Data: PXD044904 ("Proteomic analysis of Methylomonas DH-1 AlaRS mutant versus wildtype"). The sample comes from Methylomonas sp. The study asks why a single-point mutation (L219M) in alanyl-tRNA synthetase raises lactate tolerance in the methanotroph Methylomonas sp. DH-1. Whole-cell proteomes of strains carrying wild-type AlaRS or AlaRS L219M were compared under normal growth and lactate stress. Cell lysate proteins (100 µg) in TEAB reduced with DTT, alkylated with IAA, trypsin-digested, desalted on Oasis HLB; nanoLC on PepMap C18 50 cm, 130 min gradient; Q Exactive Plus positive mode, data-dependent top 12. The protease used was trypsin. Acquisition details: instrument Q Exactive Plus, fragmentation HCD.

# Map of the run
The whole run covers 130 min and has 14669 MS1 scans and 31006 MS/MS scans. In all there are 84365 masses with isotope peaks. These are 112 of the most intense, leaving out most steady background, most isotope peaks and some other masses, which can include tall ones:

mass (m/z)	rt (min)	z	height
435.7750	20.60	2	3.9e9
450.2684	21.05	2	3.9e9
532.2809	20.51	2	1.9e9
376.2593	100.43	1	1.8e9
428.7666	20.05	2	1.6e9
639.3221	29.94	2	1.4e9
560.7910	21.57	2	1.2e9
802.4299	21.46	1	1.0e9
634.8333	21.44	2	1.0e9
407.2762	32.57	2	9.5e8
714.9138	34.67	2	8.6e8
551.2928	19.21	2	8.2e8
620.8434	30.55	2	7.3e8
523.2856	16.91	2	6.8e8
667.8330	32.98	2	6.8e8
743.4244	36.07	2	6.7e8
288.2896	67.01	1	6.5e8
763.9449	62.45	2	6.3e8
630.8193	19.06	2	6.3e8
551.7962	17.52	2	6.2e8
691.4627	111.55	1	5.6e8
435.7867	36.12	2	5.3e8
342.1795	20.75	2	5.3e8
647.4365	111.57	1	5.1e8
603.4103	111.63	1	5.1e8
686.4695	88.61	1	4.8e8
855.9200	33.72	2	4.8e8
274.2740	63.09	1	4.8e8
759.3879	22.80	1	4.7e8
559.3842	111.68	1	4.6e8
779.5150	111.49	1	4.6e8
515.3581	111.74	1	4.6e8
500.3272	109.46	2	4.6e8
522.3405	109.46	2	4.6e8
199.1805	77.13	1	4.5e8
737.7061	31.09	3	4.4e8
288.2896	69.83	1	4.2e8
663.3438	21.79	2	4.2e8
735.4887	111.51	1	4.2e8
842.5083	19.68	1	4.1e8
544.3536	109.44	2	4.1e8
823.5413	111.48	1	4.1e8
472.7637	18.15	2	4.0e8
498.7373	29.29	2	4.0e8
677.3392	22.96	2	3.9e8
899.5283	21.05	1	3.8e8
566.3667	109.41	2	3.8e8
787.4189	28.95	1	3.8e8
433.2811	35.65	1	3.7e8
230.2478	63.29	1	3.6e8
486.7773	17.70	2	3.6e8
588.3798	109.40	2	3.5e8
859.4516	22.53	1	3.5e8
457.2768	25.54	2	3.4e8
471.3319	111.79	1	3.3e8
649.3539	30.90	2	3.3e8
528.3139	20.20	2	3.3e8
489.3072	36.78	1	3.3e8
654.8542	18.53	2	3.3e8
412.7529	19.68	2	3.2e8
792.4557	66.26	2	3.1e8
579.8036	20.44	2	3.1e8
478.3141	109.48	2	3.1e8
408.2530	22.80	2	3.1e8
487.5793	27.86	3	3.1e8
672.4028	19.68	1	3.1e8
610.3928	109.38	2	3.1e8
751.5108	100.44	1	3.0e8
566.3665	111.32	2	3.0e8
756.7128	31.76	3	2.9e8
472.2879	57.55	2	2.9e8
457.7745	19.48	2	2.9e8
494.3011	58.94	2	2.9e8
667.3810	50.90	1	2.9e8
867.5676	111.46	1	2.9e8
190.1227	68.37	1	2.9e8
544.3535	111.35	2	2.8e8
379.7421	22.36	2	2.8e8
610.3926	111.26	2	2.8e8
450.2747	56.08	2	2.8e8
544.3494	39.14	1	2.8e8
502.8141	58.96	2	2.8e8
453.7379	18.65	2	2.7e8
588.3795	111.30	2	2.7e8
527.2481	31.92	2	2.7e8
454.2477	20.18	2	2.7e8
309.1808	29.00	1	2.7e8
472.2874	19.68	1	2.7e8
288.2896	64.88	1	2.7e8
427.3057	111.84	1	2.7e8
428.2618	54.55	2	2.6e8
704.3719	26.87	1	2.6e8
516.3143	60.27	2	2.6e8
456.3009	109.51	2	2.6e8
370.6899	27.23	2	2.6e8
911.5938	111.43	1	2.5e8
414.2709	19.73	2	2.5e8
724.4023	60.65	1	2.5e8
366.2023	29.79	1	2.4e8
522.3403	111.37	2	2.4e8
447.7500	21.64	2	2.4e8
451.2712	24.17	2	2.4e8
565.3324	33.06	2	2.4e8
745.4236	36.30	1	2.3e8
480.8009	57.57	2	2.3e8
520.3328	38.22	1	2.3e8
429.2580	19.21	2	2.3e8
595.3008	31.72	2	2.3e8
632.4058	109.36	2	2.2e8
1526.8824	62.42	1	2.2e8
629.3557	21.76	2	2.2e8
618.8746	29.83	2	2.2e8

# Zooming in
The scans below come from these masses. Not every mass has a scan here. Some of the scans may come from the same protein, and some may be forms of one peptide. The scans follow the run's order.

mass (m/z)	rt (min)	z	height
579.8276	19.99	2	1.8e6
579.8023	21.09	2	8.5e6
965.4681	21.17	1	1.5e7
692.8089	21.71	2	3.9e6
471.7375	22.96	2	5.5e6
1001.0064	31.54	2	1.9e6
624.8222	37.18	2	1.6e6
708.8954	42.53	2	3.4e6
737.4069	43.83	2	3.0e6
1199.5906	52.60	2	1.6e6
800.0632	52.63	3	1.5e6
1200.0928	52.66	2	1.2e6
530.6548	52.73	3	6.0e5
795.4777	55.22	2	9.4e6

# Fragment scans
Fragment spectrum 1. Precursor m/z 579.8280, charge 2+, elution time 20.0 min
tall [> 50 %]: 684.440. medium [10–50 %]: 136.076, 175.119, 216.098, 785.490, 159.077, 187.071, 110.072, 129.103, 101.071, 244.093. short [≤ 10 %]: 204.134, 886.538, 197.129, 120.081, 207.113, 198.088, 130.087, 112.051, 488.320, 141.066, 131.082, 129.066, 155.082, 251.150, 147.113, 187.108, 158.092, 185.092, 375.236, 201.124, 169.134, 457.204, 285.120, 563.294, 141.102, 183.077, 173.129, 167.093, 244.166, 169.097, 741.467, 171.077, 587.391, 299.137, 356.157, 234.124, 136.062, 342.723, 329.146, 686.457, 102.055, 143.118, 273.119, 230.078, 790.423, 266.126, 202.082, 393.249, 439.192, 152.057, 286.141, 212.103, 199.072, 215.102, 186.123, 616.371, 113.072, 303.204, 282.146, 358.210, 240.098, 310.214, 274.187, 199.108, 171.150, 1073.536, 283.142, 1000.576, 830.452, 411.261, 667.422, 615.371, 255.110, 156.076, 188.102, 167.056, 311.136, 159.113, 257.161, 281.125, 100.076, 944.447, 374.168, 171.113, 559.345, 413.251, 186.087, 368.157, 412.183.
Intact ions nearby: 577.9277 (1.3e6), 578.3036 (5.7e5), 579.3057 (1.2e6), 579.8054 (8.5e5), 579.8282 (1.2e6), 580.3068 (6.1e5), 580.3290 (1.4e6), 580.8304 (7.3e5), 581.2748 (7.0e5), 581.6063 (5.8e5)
Peptide candidates:
1) ASNTTPVLTVR: 0.99
Protein: phosphomannomutase (EDE11_107152, A0ABY2CNG7, Methylomonas methanica)
Assignments:
y1 +R: 175.12
y2 +V: 274.19
y3 +T: 375.24
y4 +L: 488.32
y5 +V: 587.39
y6 +P: 684.44
y6^2+: 342.72
y7 +T: 785.49
y7^2+: 393.25
y8 +T: 886.54
y9 +N: 1000.58
b2 +AS: 159.08
b3 +N: 273.12
b4 +T: 374.17
y1-NH3: 158.09
y2-NH3: 257.16
y3-NH3: 358.21
b2-H2O: 141.07
b3-H2O: 255.11
b4-H2O: 356.16
b5-H2O: 457.20
a2: 131.08
int. PVL: 310.21
int. TPVL: 411.26

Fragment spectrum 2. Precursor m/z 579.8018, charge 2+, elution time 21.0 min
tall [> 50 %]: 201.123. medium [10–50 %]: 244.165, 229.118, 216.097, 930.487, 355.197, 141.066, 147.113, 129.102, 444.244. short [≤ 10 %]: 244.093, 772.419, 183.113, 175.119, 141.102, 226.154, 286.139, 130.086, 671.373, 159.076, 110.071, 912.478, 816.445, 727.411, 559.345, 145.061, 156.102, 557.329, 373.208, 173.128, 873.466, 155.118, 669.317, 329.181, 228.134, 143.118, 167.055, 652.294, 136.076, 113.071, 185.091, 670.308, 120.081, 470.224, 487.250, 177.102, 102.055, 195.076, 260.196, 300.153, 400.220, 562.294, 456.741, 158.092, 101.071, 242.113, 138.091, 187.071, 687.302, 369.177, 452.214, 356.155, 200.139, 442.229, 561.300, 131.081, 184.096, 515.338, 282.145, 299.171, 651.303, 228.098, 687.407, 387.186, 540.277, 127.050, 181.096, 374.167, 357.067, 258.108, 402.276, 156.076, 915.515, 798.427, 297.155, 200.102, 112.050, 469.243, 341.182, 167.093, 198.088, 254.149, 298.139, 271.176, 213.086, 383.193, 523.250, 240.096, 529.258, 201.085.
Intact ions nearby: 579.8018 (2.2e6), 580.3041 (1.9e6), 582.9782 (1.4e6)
Peptide candidates:
1) DLGTTNIAEPK: 0.99
Protein: ABC transporter (A1507_22595, A0A177NSJ1, Methylomonas koyamae)
Assignments:
y1 +K: 147.11
y2 +P: 244.17
y3 +E: 373.21
y4 +A: 444.24
y5 +I: 557.33
y6 +N: 671.37
y7 +T: 772.42
y8 +T: 873.47
y9 +G: 930.49
b2 +DL: 229.12
b3 +G: 286.14
b4 +T: 387.19
y1-H2O: 129.10
y1-NH3: 130.09
y2-H2O: 226.15
y3-H2O: 355.20
y9-H2O: 912.48
y9-H2O^2+: 456.74
b4-H2O: 369.18
b5-H2O: 470.22
a2: 201.12
int. GT-CO: 131.08
int. GT-H2O: 141.07
int. GT: 159.08
int. TN-H2O: 198.09
int. NI-CO: 200.14
int. AE: 201.09
int. TN: 216.10
int. NI: 228.13
int. AEP: 298.14
int. NIA: 299.17
int. TNI: 329.18
int. GTTN: 374.17
int. TNIA: 400.22
immonium E: 102.06

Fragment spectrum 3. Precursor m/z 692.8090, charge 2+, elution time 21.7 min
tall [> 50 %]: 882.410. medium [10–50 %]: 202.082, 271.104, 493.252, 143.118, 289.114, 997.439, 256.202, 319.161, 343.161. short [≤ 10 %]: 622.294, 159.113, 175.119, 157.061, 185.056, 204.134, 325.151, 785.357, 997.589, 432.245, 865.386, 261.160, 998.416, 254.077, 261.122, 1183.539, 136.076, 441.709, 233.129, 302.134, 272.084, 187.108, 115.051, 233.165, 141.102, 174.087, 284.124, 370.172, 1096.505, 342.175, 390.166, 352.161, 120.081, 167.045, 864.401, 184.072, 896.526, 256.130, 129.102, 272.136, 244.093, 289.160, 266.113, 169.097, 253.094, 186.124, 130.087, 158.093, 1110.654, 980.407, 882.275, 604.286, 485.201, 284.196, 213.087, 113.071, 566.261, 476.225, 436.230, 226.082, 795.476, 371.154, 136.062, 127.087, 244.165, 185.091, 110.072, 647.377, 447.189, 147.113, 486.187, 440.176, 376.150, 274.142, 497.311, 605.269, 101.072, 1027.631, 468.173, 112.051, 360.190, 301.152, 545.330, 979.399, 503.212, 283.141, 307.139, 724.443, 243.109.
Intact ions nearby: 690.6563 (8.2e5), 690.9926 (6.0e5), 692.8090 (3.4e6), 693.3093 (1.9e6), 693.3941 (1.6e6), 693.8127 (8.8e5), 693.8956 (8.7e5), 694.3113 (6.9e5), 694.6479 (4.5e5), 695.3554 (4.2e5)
Peptide candidates:
1) SNSVDPYEGFNR: 0.99
Protein: ABC transporter (A1507_22595, A0A177NSJ1, Methylomonas koyamae)
Assignments:
y1 +R: 175.12
y2 +N: 289.16
y3 +F: 436.23
y4 +G: 493.25
y5 +E: 622.29
y6 +Y: 785.36
y7 +P: 882.41
y7^2+: 441.71
y8 +D: 997.44
y9 +V: 1096.51
y10 +S: 1183.54
b2 +SN: 202.08
b3 +S: 289.11
b5 +VD: 503.21
y1-NH3: 158.09
y2-NH3: 272.14
y4-NH3: 476.23
y5-H2O: 604.29
y5-NH3: 605.27
y7-H2O: 864.40
y7-NH3: 865.39
y8-NH3: 980.41
b2-H2O: 184.07
b2-NH3: 185.06
b3-H2O: 271.10
b4-H2O: 370.17
b4-NH3: 371.15
b5-H2O: 485.20
b5-NH3: 486.19
a2: 174.09
a3: 261.12
int. SV-CO: 159.11
int. SV-H2O: 169.10
int. DP-CO: 185.09
int. SV: 187.11
int. DP: 213.09
int. NSV-H2O: 283.14
int. SVD-H2O: 284.12
int. NSV: 301.15
int. SVD: 302.13
int. DPY: 376.15
int. PYE: 390.17
int. PYEG: 447.19
immonium F: 120.08
immonium Y: 136.08

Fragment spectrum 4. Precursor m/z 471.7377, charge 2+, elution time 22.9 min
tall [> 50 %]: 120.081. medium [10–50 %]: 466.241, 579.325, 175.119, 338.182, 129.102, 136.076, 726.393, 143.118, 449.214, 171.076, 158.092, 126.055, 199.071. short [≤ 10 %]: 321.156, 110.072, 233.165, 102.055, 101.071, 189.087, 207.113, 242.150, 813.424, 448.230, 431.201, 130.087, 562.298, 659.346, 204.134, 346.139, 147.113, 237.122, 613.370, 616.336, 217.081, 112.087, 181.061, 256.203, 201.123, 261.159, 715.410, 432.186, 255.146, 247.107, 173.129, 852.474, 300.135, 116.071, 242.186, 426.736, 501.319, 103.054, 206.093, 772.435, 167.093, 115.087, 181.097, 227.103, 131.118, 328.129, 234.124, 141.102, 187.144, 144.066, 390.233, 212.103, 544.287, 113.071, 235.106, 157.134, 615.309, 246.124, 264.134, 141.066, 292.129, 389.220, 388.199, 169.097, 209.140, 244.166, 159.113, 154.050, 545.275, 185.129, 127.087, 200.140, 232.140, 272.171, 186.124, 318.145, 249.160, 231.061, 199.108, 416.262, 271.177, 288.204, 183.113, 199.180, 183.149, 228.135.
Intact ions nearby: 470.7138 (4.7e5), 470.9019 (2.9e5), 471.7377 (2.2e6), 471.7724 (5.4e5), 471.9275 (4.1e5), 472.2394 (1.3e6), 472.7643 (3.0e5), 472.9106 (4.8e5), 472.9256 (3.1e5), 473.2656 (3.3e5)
Peptide candidates:
1) ESFLQYR: 0.99
Protein: ABC transporter (A1507_22595, A0A177NSJ1, Methylomonas koyamae)
Assignments:
y1 +R: 175.12
y2 +Y: 338.18
y3 +Q: 466.24
y4 +L: 579.33
y5 +F: 726.39
y6 +S: 813.42
b2 +ES: 217.08
y1-NH3: 158.09
y2-NH3: 321.16
y3-H2O: 448.23
y3-NH3: 449.21
y4-NH3: 562.30
b2-H2O: 199.07
b3-H2O: 346.14
a1: 102.06
a2: 189.09
int. SF-CO: 207.11
int. FL-CO: 233.17
int. SF: 235.11
int. LQ: 242.15
int. FL: 261.16
int. QY-CO: 264.13
int. QY: 292.13
int. FLQ: 389.22
immonium Q: 101.07
immonium R-NH3: 112.09
immonium F: 120.08
immonium Y: 136.08

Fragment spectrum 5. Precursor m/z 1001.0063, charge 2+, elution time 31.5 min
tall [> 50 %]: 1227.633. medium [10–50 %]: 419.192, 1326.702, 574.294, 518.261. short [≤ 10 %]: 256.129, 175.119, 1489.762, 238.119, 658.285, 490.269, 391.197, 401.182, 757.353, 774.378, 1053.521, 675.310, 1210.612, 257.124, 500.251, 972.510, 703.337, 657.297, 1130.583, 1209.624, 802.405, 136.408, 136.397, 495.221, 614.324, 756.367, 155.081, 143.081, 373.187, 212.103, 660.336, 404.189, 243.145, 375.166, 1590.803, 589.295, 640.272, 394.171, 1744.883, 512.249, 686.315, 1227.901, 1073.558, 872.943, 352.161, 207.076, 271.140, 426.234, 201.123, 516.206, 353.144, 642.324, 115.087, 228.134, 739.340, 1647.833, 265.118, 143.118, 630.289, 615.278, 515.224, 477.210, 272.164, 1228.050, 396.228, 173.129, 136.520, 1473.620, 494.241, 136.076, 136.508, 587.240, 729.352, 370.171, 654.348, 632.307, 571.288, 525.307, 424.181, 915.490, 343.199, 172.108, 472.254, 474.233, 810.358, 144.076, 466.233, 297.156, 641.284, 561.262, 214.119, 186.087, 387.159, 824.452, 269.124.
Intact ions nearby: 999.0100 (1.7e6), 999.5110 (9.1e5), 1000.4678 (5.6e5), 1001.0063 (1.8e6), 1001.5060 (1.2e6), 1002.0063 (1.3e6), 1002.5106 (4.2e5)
Peptide candidates:
1) AANPGTYVPGTGIVEGINDR: 0.99
Protein: ABC transporter (A1507_22595, A0A177NSJ1, Methylomonas koyamae)
Assignments:
y1 +R: 175.12
y3 +ND: 404.19
y5 +GI: 574.29
y6 +E: 703.34
y7 +V: 802.41
y8 +I: 915.49
y9 +G: 972.51
y10 +T: 1073.56
y11 +G: 1130.58
y12 +P: 1227.63
y12^2+: 614.32
y13 +V: 1326.70
y14 +Y: 1489.76
y15 +T: 1590.80
y16 +G: 1647.83
y17 +P: 1744.88
y17^2+: 872.94
b2 +AA: 143.08
b3 +N: 257.12
b6 +PGT: 512.25
b7 +Y: 675.31
b8 +V: 774.38
y3-NH3: 387.16
y4-NH3: 500.25
y6-NH3: 686.32
y12-H2O: 1209.62
y12-NH3: 1210.61
b5-NH3: 394.17
b6-NH3: 495.22
b7-H2O: 657.30
b7-NH3: 658.29
b8-H2O: 756.37
b8-NH3: 757.35
a2: 115.09
int. PG: 155.08
int. AN: 186.09
int. NP: 212.10
int. IN: 228.13
int. PGT-H2O: 238.12
int. PGT: 256.13
int. TY: 265.12
int. NPG: 269.12
int. NPGT: 370.17
int. PGTY: 419.19
int. PGTGI: 426.23
int. PGTYV: 518.26
int. PGTGIV: 525.31
immonium Y: 136.08

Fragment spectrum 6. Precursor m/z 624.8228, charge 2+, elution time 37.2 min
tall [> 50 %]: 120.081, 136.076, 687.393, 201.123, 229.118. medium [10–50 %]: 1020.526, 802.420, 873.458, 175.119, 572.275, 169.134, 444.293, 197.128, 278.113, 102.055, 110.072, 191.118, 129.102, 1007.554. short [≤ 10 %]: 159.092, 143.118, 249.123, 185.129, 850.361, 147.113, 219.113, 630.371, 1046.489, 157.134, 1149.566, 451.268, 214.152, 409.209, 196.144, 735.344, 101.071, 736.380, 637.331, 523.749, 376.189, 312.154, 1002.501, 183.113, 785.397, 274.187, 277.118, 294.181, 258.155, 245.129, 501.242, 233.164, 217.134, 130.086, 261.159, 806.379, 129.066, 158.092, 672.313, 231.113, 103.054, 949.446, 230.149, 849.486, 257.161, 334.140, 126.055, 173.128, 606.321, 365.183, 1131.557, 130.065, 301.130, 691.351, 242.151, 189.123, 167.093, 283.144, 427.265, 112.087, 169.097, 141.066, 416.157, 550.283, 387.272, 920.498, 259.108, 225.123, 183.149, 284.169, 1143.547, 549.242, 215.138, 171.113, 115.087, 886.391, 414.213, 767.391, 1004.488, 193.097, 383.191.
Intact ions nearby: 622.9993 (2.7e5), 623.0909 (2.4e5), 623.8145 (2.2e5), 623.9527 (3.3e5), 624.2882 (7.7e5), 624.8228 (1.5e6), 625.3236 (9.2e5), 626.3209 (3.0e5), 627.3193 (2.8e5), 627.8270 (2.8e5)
Peptide candidates:
1) VEFADGWGLVR: 0.99
Protein: phosphomannomutase (EDE11_107152, A0ABY2CNG7, Methylomonas methanica)
Assignments:
y1 +R: 175.12
y2 +V: 274.19
y3 +L: 387.27
y4 +G: 444.29
y5 +W: 630.37
y6 +G: 687.39
y7 +D: 802.42
y8 +A: 873.46
y9 +F: 1020.53
y10 +E: 1149.57
b2 +VE: 229.12
b3 +F: 376.19
y1-NH3: 158.09
y2-NH3: 257.16
y4-NH3: 427.27
y7-NH3: 785.40
y10-H2O: 1131.56
a2: 201.12
int. GL-CO: 143.12
int. GL: 171.11
int. FA-CO: 191.12
int. FA: 219.11
int. EF-CO: 249.12
int. EF-H2O: 259.11
int. EF: 277.12
int. GWG: 301.13
int. FAD: 334.14
int. GWGL: 414.21
int. DGWG: 416.16
immonium E: 102.06
immonium R-NH3: 112.09
immonium F: 120.08
immonium W: 159.09

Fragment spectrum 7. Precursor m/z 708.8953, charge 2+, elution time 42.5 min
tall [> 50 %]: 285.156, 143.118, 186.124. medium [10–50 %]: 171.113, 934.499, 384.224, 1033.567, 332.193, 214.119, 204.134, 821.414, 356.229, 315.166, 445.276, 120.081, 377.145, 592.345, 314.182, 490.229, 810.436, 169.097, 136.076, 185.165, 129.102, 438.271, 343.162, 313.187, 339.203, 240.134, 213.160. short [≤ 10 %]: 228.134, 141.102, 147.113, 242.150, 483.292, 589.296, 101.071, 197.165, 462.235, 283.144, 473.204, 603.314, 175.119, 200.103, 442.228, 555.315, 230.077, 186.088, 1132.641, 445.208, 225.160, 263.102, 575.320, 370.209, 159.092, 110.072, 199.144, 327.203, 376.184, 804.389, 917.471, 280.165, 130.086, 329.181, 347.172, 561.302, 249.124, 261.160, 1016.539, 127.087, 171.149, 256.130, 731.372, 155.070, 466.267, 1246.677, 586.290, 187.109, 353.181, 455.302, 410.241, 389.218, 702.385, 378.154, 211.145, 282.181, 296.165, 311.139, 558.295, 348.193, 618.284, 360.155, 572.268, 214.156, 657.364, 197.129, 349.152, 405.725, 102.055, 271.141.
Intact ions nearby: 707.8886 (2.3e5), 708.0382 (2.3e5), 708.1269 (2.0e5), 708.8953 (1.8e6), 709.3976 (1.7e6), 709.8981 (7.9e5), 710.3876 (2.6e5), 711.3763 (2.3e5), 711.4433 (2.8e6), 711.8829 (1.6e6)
Peptide candidates:
1) GINVVLNDFLQGK: 0.99
Protein: ABC transporter (A1507_22595, A0A177NSJ1, Methylomonas koyamae)
Assignments:
y1 +K: 147.11
y2 +G: 204.13
y3 +Q: 332.19
y4 +L: 445.28
y5 +F: 592.35
y7 +ND: 821.41
y8 +L: 934.50
y9 +V: 1033.57
y10 +V: 1132.64
y11 +N: 1246.68
b2 +GI: 171.11
b3 +N: 285.16
b4 +V: 384.22
b5 +V: 483.29
y1-H2O: 129.10
y1-NH3: 130.09
y2-H2O: 186.12
y2-NH3: 187.11
y3-H2O: 314.18
y3-NH3: 315.17
y5-NH3: 575.32
y7-NH3: 804.39
y8-NH3: 917.47
y9-NH3: 1016.54
b5-NH3: 466.27
a2: 143.12
a4: 356.23
int. VV-CO: 171.15
int. VL-CO: 185.17
int. QG: 186.09
int. VV: 199.14
int. VL: 213.16
int. NV: 214.12
int. LQ-CO: 214.16
int. IN: 228.13
int. ND: 230.08
int. LQ: 242.15
int. FL: 261.16
int. DF: 263.10
int. NVV: 313.19
int. INV: 327.20
int. LND: 343.16
int. DFL: 376.18
int. NDF: 377.15
int. FLQ: 389.22
int. VLND: 442.23
int. LNDF: 490.23
immonium Q: 101.07
immonium F: 120.08

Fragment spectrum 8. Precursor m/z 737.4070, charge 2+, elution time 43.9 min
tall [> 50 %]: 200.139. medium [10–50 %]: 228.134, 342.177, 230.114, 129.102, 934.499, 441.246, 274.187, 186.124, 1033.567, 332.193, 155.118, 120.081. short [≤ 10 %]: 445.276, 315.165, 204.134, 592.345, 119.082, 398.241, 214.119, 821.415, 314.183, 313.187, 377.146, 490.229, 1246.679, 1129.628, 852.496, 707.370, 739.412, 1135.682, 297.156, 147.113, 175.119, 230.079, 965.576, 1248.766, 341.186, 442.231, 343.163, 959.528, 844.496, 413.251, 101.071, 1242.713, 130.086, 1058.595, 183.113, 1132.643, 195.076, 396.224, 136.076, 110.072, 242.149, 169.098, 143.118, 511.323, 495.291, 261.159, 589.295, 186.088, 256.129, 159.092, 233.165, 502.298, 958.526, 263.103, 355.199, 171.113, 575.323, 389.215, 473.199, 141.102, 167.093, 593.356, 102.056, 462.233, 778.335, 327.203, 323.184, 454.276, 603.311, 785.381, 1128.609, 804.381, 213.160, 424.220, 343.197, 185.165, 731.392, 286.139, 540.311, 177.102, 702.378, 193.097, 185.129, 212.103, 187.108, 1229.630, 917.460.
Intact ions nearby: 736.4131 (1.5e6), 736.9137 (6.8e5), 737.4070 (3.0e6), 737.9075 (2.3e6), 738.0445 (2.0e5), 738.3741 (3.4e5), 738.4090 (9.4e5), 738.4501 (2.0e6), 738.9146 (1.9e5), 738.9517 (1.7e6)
Against scan 7, this peptide measures about 57.02 Da heavier. Recurring here: that scan's y3, y4, y5, y7, y8, y9, y10 and y11. Moved by the same mass: that scan's b2 to 228.13, b3 to 342.18, b4 to 441.25, b5 to 540.31.
Peptide candidates:
1) (+57.02)-GINVVLNDFLQGK: 0.70
2) other: 0.30
Protein: ABC transporter (A1507_22595, A0A177NSJ1, Methylomonas koyamae), if the peptide is right
Assignments:
y1 +K: 147.11
y2 +G: 204.13
y3 +Q: 332.19
y4 +L: 445.28
y5 +F: 592.35
y6 +D: 707.37
y7 +N: 821.42
y8 +L: 934.50
y9 +V: 1033.57
y10 +V: 1132.64
y11 +N: 1246.68
b2 +(+57.02)-GI: 228.13
b3 +N: 342.18
b4 +V: 441.25
b5 +V: 540.31
y1-H2O: 129.10
y1-NH3: 130.09
y2-H2O: 186.12
y2-NH3: 187.11
y3-NH3: 315.17
y5-NH3: 575.32
y7-NH3: 804.38
b4-NH3: 424.22
a2: 200.14
a3: 314.18
a4: 413.25
int. VL-CO: 185.17
int. QG: 186.09
int. VL: 213.16
int. NV: 214.12
int. ND: 230.08
int. FL-CO: 233.17
int. LQ: 242.15
int. FL: 261.16
int. DF: 263.10
int. NVV: 313.19
int. INV: 327.20
int. LND: 343.16
int. NDF: 377.15
int. FLQ: 389.22
int. VLND: 442.23
int. LNDF: 490.23
immonium Q: 101.07
immonium F: 120.08

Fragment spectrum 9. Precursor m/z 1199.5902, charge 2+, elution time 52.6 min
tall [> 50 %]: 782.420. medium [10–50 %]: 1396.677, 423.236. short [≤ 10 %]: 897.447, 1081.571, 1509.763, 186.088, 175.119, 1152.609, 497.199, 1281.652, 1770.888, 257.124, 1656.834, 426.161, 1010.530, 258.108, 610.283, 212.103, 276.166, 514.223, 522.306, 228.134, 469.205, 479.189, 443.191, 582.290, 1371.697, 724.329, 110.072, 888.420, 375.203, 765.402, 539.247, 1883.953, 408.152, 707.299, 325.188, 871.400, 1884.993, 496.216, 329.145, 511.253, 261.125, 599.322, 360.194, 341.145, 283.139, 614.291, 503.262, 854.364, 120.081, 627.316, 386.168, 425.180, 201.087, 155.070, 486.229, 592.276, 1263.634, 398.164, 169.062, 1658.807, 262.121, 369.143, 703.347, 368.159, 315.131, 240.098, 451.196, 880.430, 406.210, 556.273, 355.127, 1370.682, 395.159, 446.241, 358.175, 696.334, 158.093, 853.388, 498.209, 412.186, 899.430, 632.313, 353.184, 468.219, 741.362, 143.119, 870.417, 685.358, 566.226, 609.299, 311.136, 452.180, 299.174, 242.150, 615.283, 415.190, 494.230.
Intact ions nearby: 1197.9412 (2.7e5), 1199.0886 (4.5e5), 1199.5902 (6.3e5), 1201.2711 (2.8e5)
Peptide candidates:
1) ANAEGALNFIDEAALDPYVFTR at M+1: 0.98
Protein: ABC transporter (A1507_22595, A0A177NSJ1, Methylomonas koyamae)
Assignments:
y1 +R: 175.12
y2 +T: 276.17
y3 +F: 423.24
y4 +V: 522.31
y6 +PY: 782.42
y7 +D: 897.45
y8 +L: 1010.53
y9 +A: 1081.57
y10 +A: 1152.61
y11 +E: 1281.65
y12 +D: 1396.68
y13 +I: 1509.76
y14 +F: 1656.83
y15 +N: 1770.89
y16 +L: 1883.95
b2 +AN: 186.09
b3 +A: 257.12
b4 +E: 386.17
b5 +G: 443.19
b6 +A: 514.22
b7 +L: 627.32
b8 +N: 741.36
b9 +F: 888.42
y3-NH3: 406.21
y6-NH3: 765.40
y7-NH3: 880.43
y11-H2O: 1263.63
b2-NH3: 169.06
b3-NH3: 240.10
b4-H2O: 368.16
b4-NH3: 369.14
b5-H2O: 425.18
b5-NH3: 426.16
b6-H2O: 496.22
b6-NH3: 497.20
b7-H2O: 609.30
b7-NH3: 610.28
b8-NH3: 724.33
b9-H2O: 870.42
b9-NH3: 871.40
a2: 158.09
a4: 358.18
a6: 486.23
int. AE: 201.09
int. LN: 228.13
int. GAL: 242.15
int. AEG: 258.11
int. PY: 261.13
int. NF: 262.12
int. ALN: 299.17
int. NAE: 315.13
int. AEGA: 329.15
int. PYV: 360.19
int. LNF: 375.20
int. ALNF: 446.24
int. YVFT: 511.25
immonium F: 120.08

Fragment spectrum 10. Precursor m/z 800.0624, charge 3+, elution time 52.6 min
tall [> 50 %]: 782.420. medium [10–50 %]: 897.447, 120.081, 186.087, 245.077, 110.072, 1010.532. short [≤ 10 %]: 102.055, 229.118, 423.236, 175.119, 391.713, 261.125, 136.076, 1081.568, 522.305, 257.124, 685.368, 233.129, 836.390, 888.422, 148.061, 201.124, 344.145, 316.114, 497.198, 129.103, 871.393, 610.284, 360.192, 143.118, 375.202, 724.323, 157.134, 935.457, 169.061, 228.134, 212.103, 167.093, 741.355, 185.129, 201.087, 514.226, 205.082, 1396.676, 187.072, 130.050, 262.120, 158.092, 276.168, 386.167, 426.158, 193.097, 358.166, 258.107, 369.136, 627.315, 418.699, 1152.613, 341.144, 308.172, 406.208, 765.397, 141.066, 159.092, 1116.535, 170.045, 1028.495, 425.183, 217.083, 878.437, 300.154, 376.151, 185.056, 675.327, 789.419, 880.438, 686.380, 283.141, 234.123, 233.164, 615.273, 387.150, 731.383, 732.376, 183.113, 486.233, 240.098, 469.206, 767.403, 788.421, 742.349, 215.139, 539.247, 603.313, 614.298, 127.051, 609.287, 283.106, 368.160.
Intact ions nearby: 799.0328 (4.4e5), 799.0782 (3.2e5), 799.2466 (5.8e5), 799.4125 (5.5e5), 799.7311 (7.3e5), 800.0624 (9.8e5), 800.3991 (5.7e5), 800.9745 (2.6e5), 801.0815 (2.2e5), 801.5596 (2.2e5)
Peptide candidates:
1) ANAEGALNFIDEAALDPYVFTR at M+1: 0.99
Protein: ABC transporter (A1507_22595, A0A177NSJ1, Methylomonas koyamae)
Assignments:
y1 +R: 175.12
y2 +T: 276.17
y3 +F: 423.24
y4 +V: 522.31
y5 +Y: 685.37
y6 +P: 782.42
y6^2+: 391.71
y7 +D: 897.45
y8 +L: 1010.53
y9 +A: 1081.57
y10 +A: 1152.61
y12 +DE: 1396.68
b2 +AN: 186.09
b3 +A: 257.12
b4 +E: 386.17
b6 +GA: 514.23
b7 +L: 627.32
b8 +N: 741.36
b9 +F: 888.42
b11 +ID: 1116.54
y3-NH3: 406.21
y6-NH3: 765.40
b2-NH3: 169.06
b3-NH3: 240.10
b4-H2O: 368.16
b5-NH3: 426.16
b6-NH3: 497.20
b7-NH3: 610.28
b8-NH3: 724.32
b9-NH3: 871.39
a2: 158.09
a6: 486.23
int. AL-CO: 157.13
int. AL: 185.13
int. EG: 187.07
int. AE: 201.09
int. ID-CO: 201.12
int. DE-CO: 217.08
int. LN: 228.13
int. ID: 229.12
int. PY-CO: 233.13
int. NF-CO: 234.12
int. DE: 245.08
int. AEG: 258.11
int. PY: 261.13
int. NF: 262.12
int. ALD: 300.15
int. DEA: 316.11
int. PYV: 360.19
int. LNF: 375.20
int. DPY: 376.15
int. DEAA: 387.15
immonium E: 102.06
immonium F: 120.08
immonium Y: 136.08

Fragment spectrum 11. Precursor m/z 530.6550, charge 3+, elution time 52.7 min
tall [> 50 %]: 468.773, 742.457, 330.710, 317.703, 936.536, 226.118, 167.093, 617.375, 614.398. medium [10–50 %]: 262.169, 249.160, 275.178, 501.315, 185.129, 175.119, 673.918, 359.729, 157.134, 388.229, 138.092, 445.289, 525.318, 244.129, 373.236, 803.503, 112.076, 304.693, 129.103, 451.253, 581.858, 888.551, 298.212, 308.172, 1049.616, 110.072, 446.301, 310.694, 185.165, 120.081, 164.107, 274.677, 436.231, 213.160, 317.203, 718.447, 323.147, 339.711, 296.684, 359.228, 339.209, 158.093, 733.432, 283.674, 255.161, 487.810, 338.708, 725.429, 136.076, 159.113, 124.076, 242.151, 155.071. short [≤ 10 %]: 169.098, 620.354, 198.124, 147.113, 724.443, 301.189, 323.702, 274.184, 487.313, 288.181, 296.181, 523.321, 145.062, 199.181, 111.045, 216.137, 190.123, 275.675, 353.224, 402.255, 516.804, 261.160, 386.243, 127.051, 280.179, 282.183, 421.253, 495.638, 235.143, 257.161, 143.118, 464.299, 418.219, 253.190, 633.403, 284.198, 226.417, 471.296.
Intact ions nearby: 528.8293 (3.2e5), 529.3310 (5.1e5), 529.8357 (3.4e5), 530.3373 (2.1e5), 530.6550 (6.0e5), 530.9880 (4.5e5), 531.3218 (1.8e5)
Peptide candidates:
1) GSVLAIIH(+57.02)QLLGGVR: 0.90
Protein: Inosine-5'-monophosphate dehydrogenase (guaB, A0A291IDT7, Methylomonas koyamae)
Assignments:
y1 +R: 175.12
y4 +GGV: 388.23
y5 +L: 501.32
y6 +L: 614.40
y7 +Q: 742.46
y8 +H(+57.02): 936.54
y8^2+: 468.77
y9 +I: 1049.62
y9^2+: 525.32
y10^2+ +I: 581.86
y11^2+ +A: 617.38
y12^2+ +L: 673.92
b2 +GS: 145.06
b3 +V: 244.13
y1-NH3: 158.09
y2-NH3: 257.16
y7-NH3: 725.43
y9-NH3^2+: 516.80
b2-H2O: 127.05
b3-H2O: 226.12
b6-H2O: 523.32
a3: 216.14
int. VLA: 284.20
int. LAI: 298.21
int. IIH(+57.02): 421.25
int. IH(+57.02)Q: 436.23
immonium H: 110.07

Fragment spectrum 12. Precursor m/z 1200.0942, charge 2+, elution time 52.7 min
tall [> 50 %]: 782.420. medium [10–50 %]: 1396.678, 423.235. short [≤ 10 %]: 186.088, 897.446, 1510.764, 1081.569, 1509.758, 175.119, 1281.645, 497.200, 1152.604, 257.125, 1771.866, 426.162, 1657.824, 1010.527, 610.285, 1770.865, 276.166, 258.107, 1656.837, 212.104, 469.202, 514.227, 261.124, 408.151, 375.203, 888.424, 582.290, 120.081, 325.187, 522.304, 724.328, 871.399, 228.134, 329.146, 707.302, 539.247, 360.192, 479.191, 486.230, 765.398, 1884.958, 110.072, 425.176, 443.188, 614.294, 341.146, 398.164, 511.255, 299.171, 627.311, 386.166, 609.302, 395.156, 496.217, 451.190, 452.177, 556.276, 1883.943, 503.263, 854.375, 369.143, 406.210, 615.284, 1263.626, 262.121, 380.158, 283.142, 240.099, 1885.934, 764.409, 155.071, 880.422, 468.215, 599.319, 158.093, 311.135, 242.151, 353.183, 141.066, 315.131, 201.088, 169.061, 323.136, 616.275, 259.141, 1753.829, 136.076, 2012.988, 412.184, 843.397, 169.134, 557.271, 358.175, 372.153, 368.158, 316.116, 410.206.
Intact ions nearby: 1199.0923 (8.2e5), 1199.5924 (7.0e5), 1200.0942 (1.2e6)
Peptide candidates:
1) ANAEGALNFIDEAALDPYVFTR at M+2: 0.98
Protein: ABC transporter (A1507_22595, A0A177NSJ1, Methylomonas koyamae)
Assignments:
y1 +R: 175.12
y2 +T: 276.17
y3 +F: 423.24
y4 +V: 522.30
y6 +PY: 782.42
y7 +D: 897.45
y8 +L: 1010.53
y9 +A: 1081.57
y10 +A: 1152.60
y11 +E: 1281.65
y12 +D: 1396.68
y13 +I: 1509.76
y14 +F: 1656.84
y15 +N: 1770.87
y16 +L: 1883.94
b2 +AN: 186.09
b3 +A: 257.13
b4 +E: 386.17
b5 +G: 443.19
b6 +A: 514.23
b7 +L: 627.31
b9 +NF: 888.42
y2-NH3: 259.14
y3-NH3: 406.21
y6-H2O: 764.41
y6-NH3: 765.40
y7-NH3: 880.42
y11-H2O: 1263.63
y15-NH3: 1753.83
b2-NH3: 169.06
b3-NH3: 240.10
b4-H2O: 368.16
b4-NH3: 369.14
b5-H2O: 425.18
b5-NH3: 426.16
b6-H2O: 496.22
b6-NH3: 497.20
b7-H2O: 609.30
b7-NH3: 610.29
b8-NH3: 724.33
b9-NH3: 871.40
a2: 158.09
a4: 358.18
a6: 486.23
a7: 599.32
int. AE: 201.09
int. LN: 228.13
int. GAL: 242.15
int. AEG: 258.11
int. PY: 261.12
int. NF: 262.12
int. ALN: 299.17
int. NAE: 315.13
int. DEA: 316.12
int. AEGA: 329.15
int. PYV: 360.19
int. NAEG: 372.15
int. LNF: 375.20
int. YVF: 410.21
int. YVFT: 511.26
immonium F: 120.08
immonium Y: 136.08
y13 13C: 1510.76
y15 13C: 1771.87
y16 13C: 1884.96

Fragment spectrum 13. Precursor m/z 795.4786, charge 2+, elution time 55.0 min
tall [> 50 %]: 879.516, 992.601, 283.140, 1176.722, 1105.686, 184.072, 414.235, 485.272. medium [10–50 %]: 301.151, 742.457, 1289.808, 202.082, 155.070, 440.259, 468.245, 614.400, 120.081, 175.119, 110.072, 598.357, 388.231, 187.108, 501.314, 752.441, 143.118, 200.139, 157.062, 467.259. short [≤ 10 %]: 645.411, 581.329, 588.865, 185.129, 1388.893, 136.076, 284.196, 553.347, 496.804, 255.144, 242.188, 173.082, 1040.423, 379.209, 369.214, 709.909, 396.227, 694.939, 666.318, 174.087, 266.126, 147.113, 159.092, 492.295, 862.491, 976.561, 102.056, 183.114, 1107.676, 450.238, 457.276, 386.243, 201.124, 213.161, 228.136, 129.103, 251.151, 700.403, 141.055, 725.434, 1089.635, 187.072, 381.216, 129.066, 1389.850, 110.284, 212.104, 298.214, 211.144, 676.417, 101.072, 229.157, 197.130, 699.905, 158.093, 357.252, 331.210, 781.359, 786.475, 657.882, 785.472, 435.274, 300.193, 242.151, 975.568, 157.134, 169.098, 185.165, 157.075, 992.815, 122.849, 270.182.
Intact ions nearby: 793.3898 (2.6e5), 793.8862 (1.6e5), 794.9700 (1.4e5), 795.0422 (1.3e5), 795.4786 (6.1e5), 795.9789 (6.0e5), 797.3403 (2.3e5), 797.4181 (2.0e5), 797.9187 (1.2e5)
Same neutral mass as scan 11, at another charge, but 2 min later. A modification may sit on another residue here, which would move the fragments between the two sites. Recurring here: scan 11's y1, y4, y5, y6 and y7.
Peptide candidates:
1) (+57.02)-GSVLAIIHQLLGGVR: 0.60
2) other: 0.40
Protein: Inosine-5'-monophosphate dehydrogenase (guaB, A0A291IDT7, Methylomonas koyamae), if the peptide is right
Assignments:
y1 +R: 175.12
y3 +GV: 331.21
y4 +G: 388.23
y5 +L: 501.31
y6 +L: 614.40
y7 +Q: 742.46
y8 +H: 879.52
y8^2+: 440.26
y9 +I: 992.60
y9^2+: 496.80
y10 +I: 1105.69
y10^2+: 553.35
y11 +A: 1176.72
y11^2+: 588.87
y12 +L: 1289.81
y12^2+: 645.41
y13^2+ +V: 694.94
b2 +(+57.02)-GS: 202.08
b3 +V: 301.15
b4 +L: 414.24
b5 +A: 485.27
b6 +I: 598.36
b9 +IHQ: 976.56
b10 +L: 1089.64
y1-NH3: 158.09
y7-NH3: 725.43
y8-NH3: 862.49
y9-NH3: 975.57
b2-H2O: 184.07
b3-H2O: 283.14
b4-H2O: 396.23
b5-H2O: 467.26
b14-NH3^2+: 699.91
a2: 174.09
a4: 386.24
a5: 457.28
precursor-H2O^2+: 786.48
int. LA-CO: 157.13
int. SV-H2O: 169.10
int. LA: 185.13
int. VL-CO: 185.17
int. SV: 187.11
int. VL: 213.16
int. LGG: 228.14
int. QL: 242.15
int. IH: 251.15
int. HQ: 266.13
int. VLA: 284.20
int. LAI: 298.21
int. SVL: 300.19
int. IHQ: 379.21
int. AIIH: 435.27
int. IIHQ: 492.30
immonium Q: 101.07
immonium H: 110.07
b14-NH3^2+ 13C: 700.40

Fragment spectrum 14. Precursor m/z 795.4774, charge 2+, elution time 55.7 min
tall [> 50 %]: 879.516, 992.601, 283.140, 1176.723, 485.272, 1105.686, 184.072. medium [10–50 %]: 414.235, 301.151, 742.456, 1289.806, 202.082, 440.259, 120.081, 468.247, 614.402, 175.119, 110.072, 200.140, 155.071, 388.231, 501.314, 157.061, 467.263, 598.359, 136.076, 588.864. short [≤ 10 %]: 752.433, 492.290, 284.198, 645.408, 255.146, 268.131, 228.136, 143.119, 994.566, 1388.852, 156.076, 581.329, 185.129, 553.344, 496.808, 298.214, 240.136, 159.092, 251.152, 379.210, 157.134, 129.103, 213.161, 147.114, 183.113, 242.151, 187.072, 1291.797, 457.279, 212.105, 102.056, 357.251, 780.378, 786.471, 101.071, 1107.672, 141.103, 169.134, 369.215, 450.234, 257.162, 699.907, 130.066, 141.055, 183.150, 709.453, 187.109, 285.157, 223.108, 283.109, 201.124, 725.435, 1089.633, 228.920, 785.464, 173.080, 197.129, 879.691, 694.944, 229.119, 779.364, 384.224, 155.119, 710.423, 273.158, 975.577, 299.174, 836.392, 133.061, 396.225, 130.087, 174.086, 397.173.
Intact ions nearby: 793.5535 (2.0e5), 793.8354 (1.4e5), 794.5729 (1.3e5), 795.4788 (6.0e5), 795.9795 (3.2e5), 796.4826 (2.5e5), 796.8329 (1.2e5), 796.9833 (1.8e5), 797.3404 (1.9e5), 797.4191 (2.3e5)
The same neutral mass as scan 11, at another charge, but 3 min later. A modification may sit on another residue here, which would move the fragments between the two sites. Recurring here: that scan's y1, y4, y5, y6 and y7.
Peptide candidates:
1) (+57.02)-GSVLAIIHQLLGGVR: 0.55
2) other: 0.45
Protein: Inosine-5'-monophosphate dehydrogenase (guaB, A0A291IDT7, Methylomonas koyamae), if the peptide is right
Assignments:
y1 +R: 175.12
y4 +GGV: 388.23
y5 +L: 501.31
y6 +L: 614.40
y7 +Q: 742.46
y8 +H: 879.52
y8^2+: 440.26
y9 +I: 992.60
y9^2+: 496.81
y10 +I: 1105.69
y10^2+: 553.34
y11 +A: 1176.72
y11^2+: 588.86
y12 +L: 1289.81
y12^2+: 645.41
y13^2+ +V: 694.94
b2 +(+57.02)-GS: 202.08
b3 +V: 301.15
b4 +L: 414.24
b5 +A: 485.27
b6 +I: 598.36
b10: 1089.63
y2-NH3: 257.16
y7-NH3: 725.44
y9-NH3: 975.58
b2-H2O: 184.07
b3-H2O: 283.14
b4-H2O: 396.23
b5-H2O: 467.26
b14-NH3^2+: 699.91
a2: 174.09
a3: 273.16
a5: 457.28
precursor-H2O^2+: 786.47
int. LA-CO: 157.13
int. LA: 185.13
int. SV: 187.11
int. VL: 213.16
int. LGG: 228.14
int. QL: 242.15
int. IH: 251.15
int. VLA: 284.20
int. LAI: 298.21
int. IHQ: 379.21
int. IIHQ: 492.29
immonium Q: 101.07
immonium H: 110.07

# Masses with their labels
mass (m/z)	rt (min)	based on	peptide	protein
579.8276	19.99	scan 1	ASNTTPVLTVR	phosphomannomutase (A0ABY2CNG7)
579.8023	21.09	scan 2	DLGTTNIAEPK	ABC transporter (A0A177NSJ1)
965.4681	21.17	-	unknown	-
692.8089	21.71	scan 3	SNSVDPYEGFNR	ABC transporter (A0A177NSJ1)
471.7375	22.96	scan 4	ESFLQYR	ABC transporter (A0A177NSJ1)
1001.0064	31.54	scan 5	AANPGTYVPGTGIVEGINDR	ABC transporter (A0A177NSJ1)
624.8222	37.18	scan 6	VEFADGWGLVR	phosphomannomutase (A0ABY2CNG7)
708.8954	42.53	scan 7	GINVVLNDFLQGK	ABC transporter (A0A177NSJ1)
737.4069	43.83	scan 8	(+57.02)-GINVVLNDFLQGK (uncertain)	ABC transporter (A0A177NSJ1), if the peptide is right
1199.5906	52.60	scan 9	ANAEGALNFIDEAALDPYVFTR at M+1	ABC transporter (A0A177NSJ1)
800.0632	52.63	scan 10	ANAEGALNFIDEAALDPYVFTR at M+1	ABC transporter (A0A177NSJ1)
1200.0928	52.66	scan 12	ANAEGALNFIDEAALDPYVFTR at M+2	ABC transporter (A0A177NSJ1)
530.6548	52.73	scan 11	GSVLAIIH(+57.02)QLLGGVR	guaB
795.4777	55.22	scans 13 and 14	(+57.02)-GSVLAIIHQLLGGVR (uncertain)	guaB, if the peptide is right

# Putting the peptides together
- Scans 1 and 6: 2 peptides of phosphomannomutase (EDE11_107152, A0ABY2CNG7, Methylomonas methanica). These scans cover residues 793-814 of its 845 residues.
- Scans 2, 3, 4, 5, 7, 9, 10 and 12: 6 peptides of ABC transporter (A1507_22595, A0A177NSJ1, Methylomonas koyamae). These scans cover residues 36-58, 100-112 and 186-234 of its 338 residues. Scan 8 may belong here too.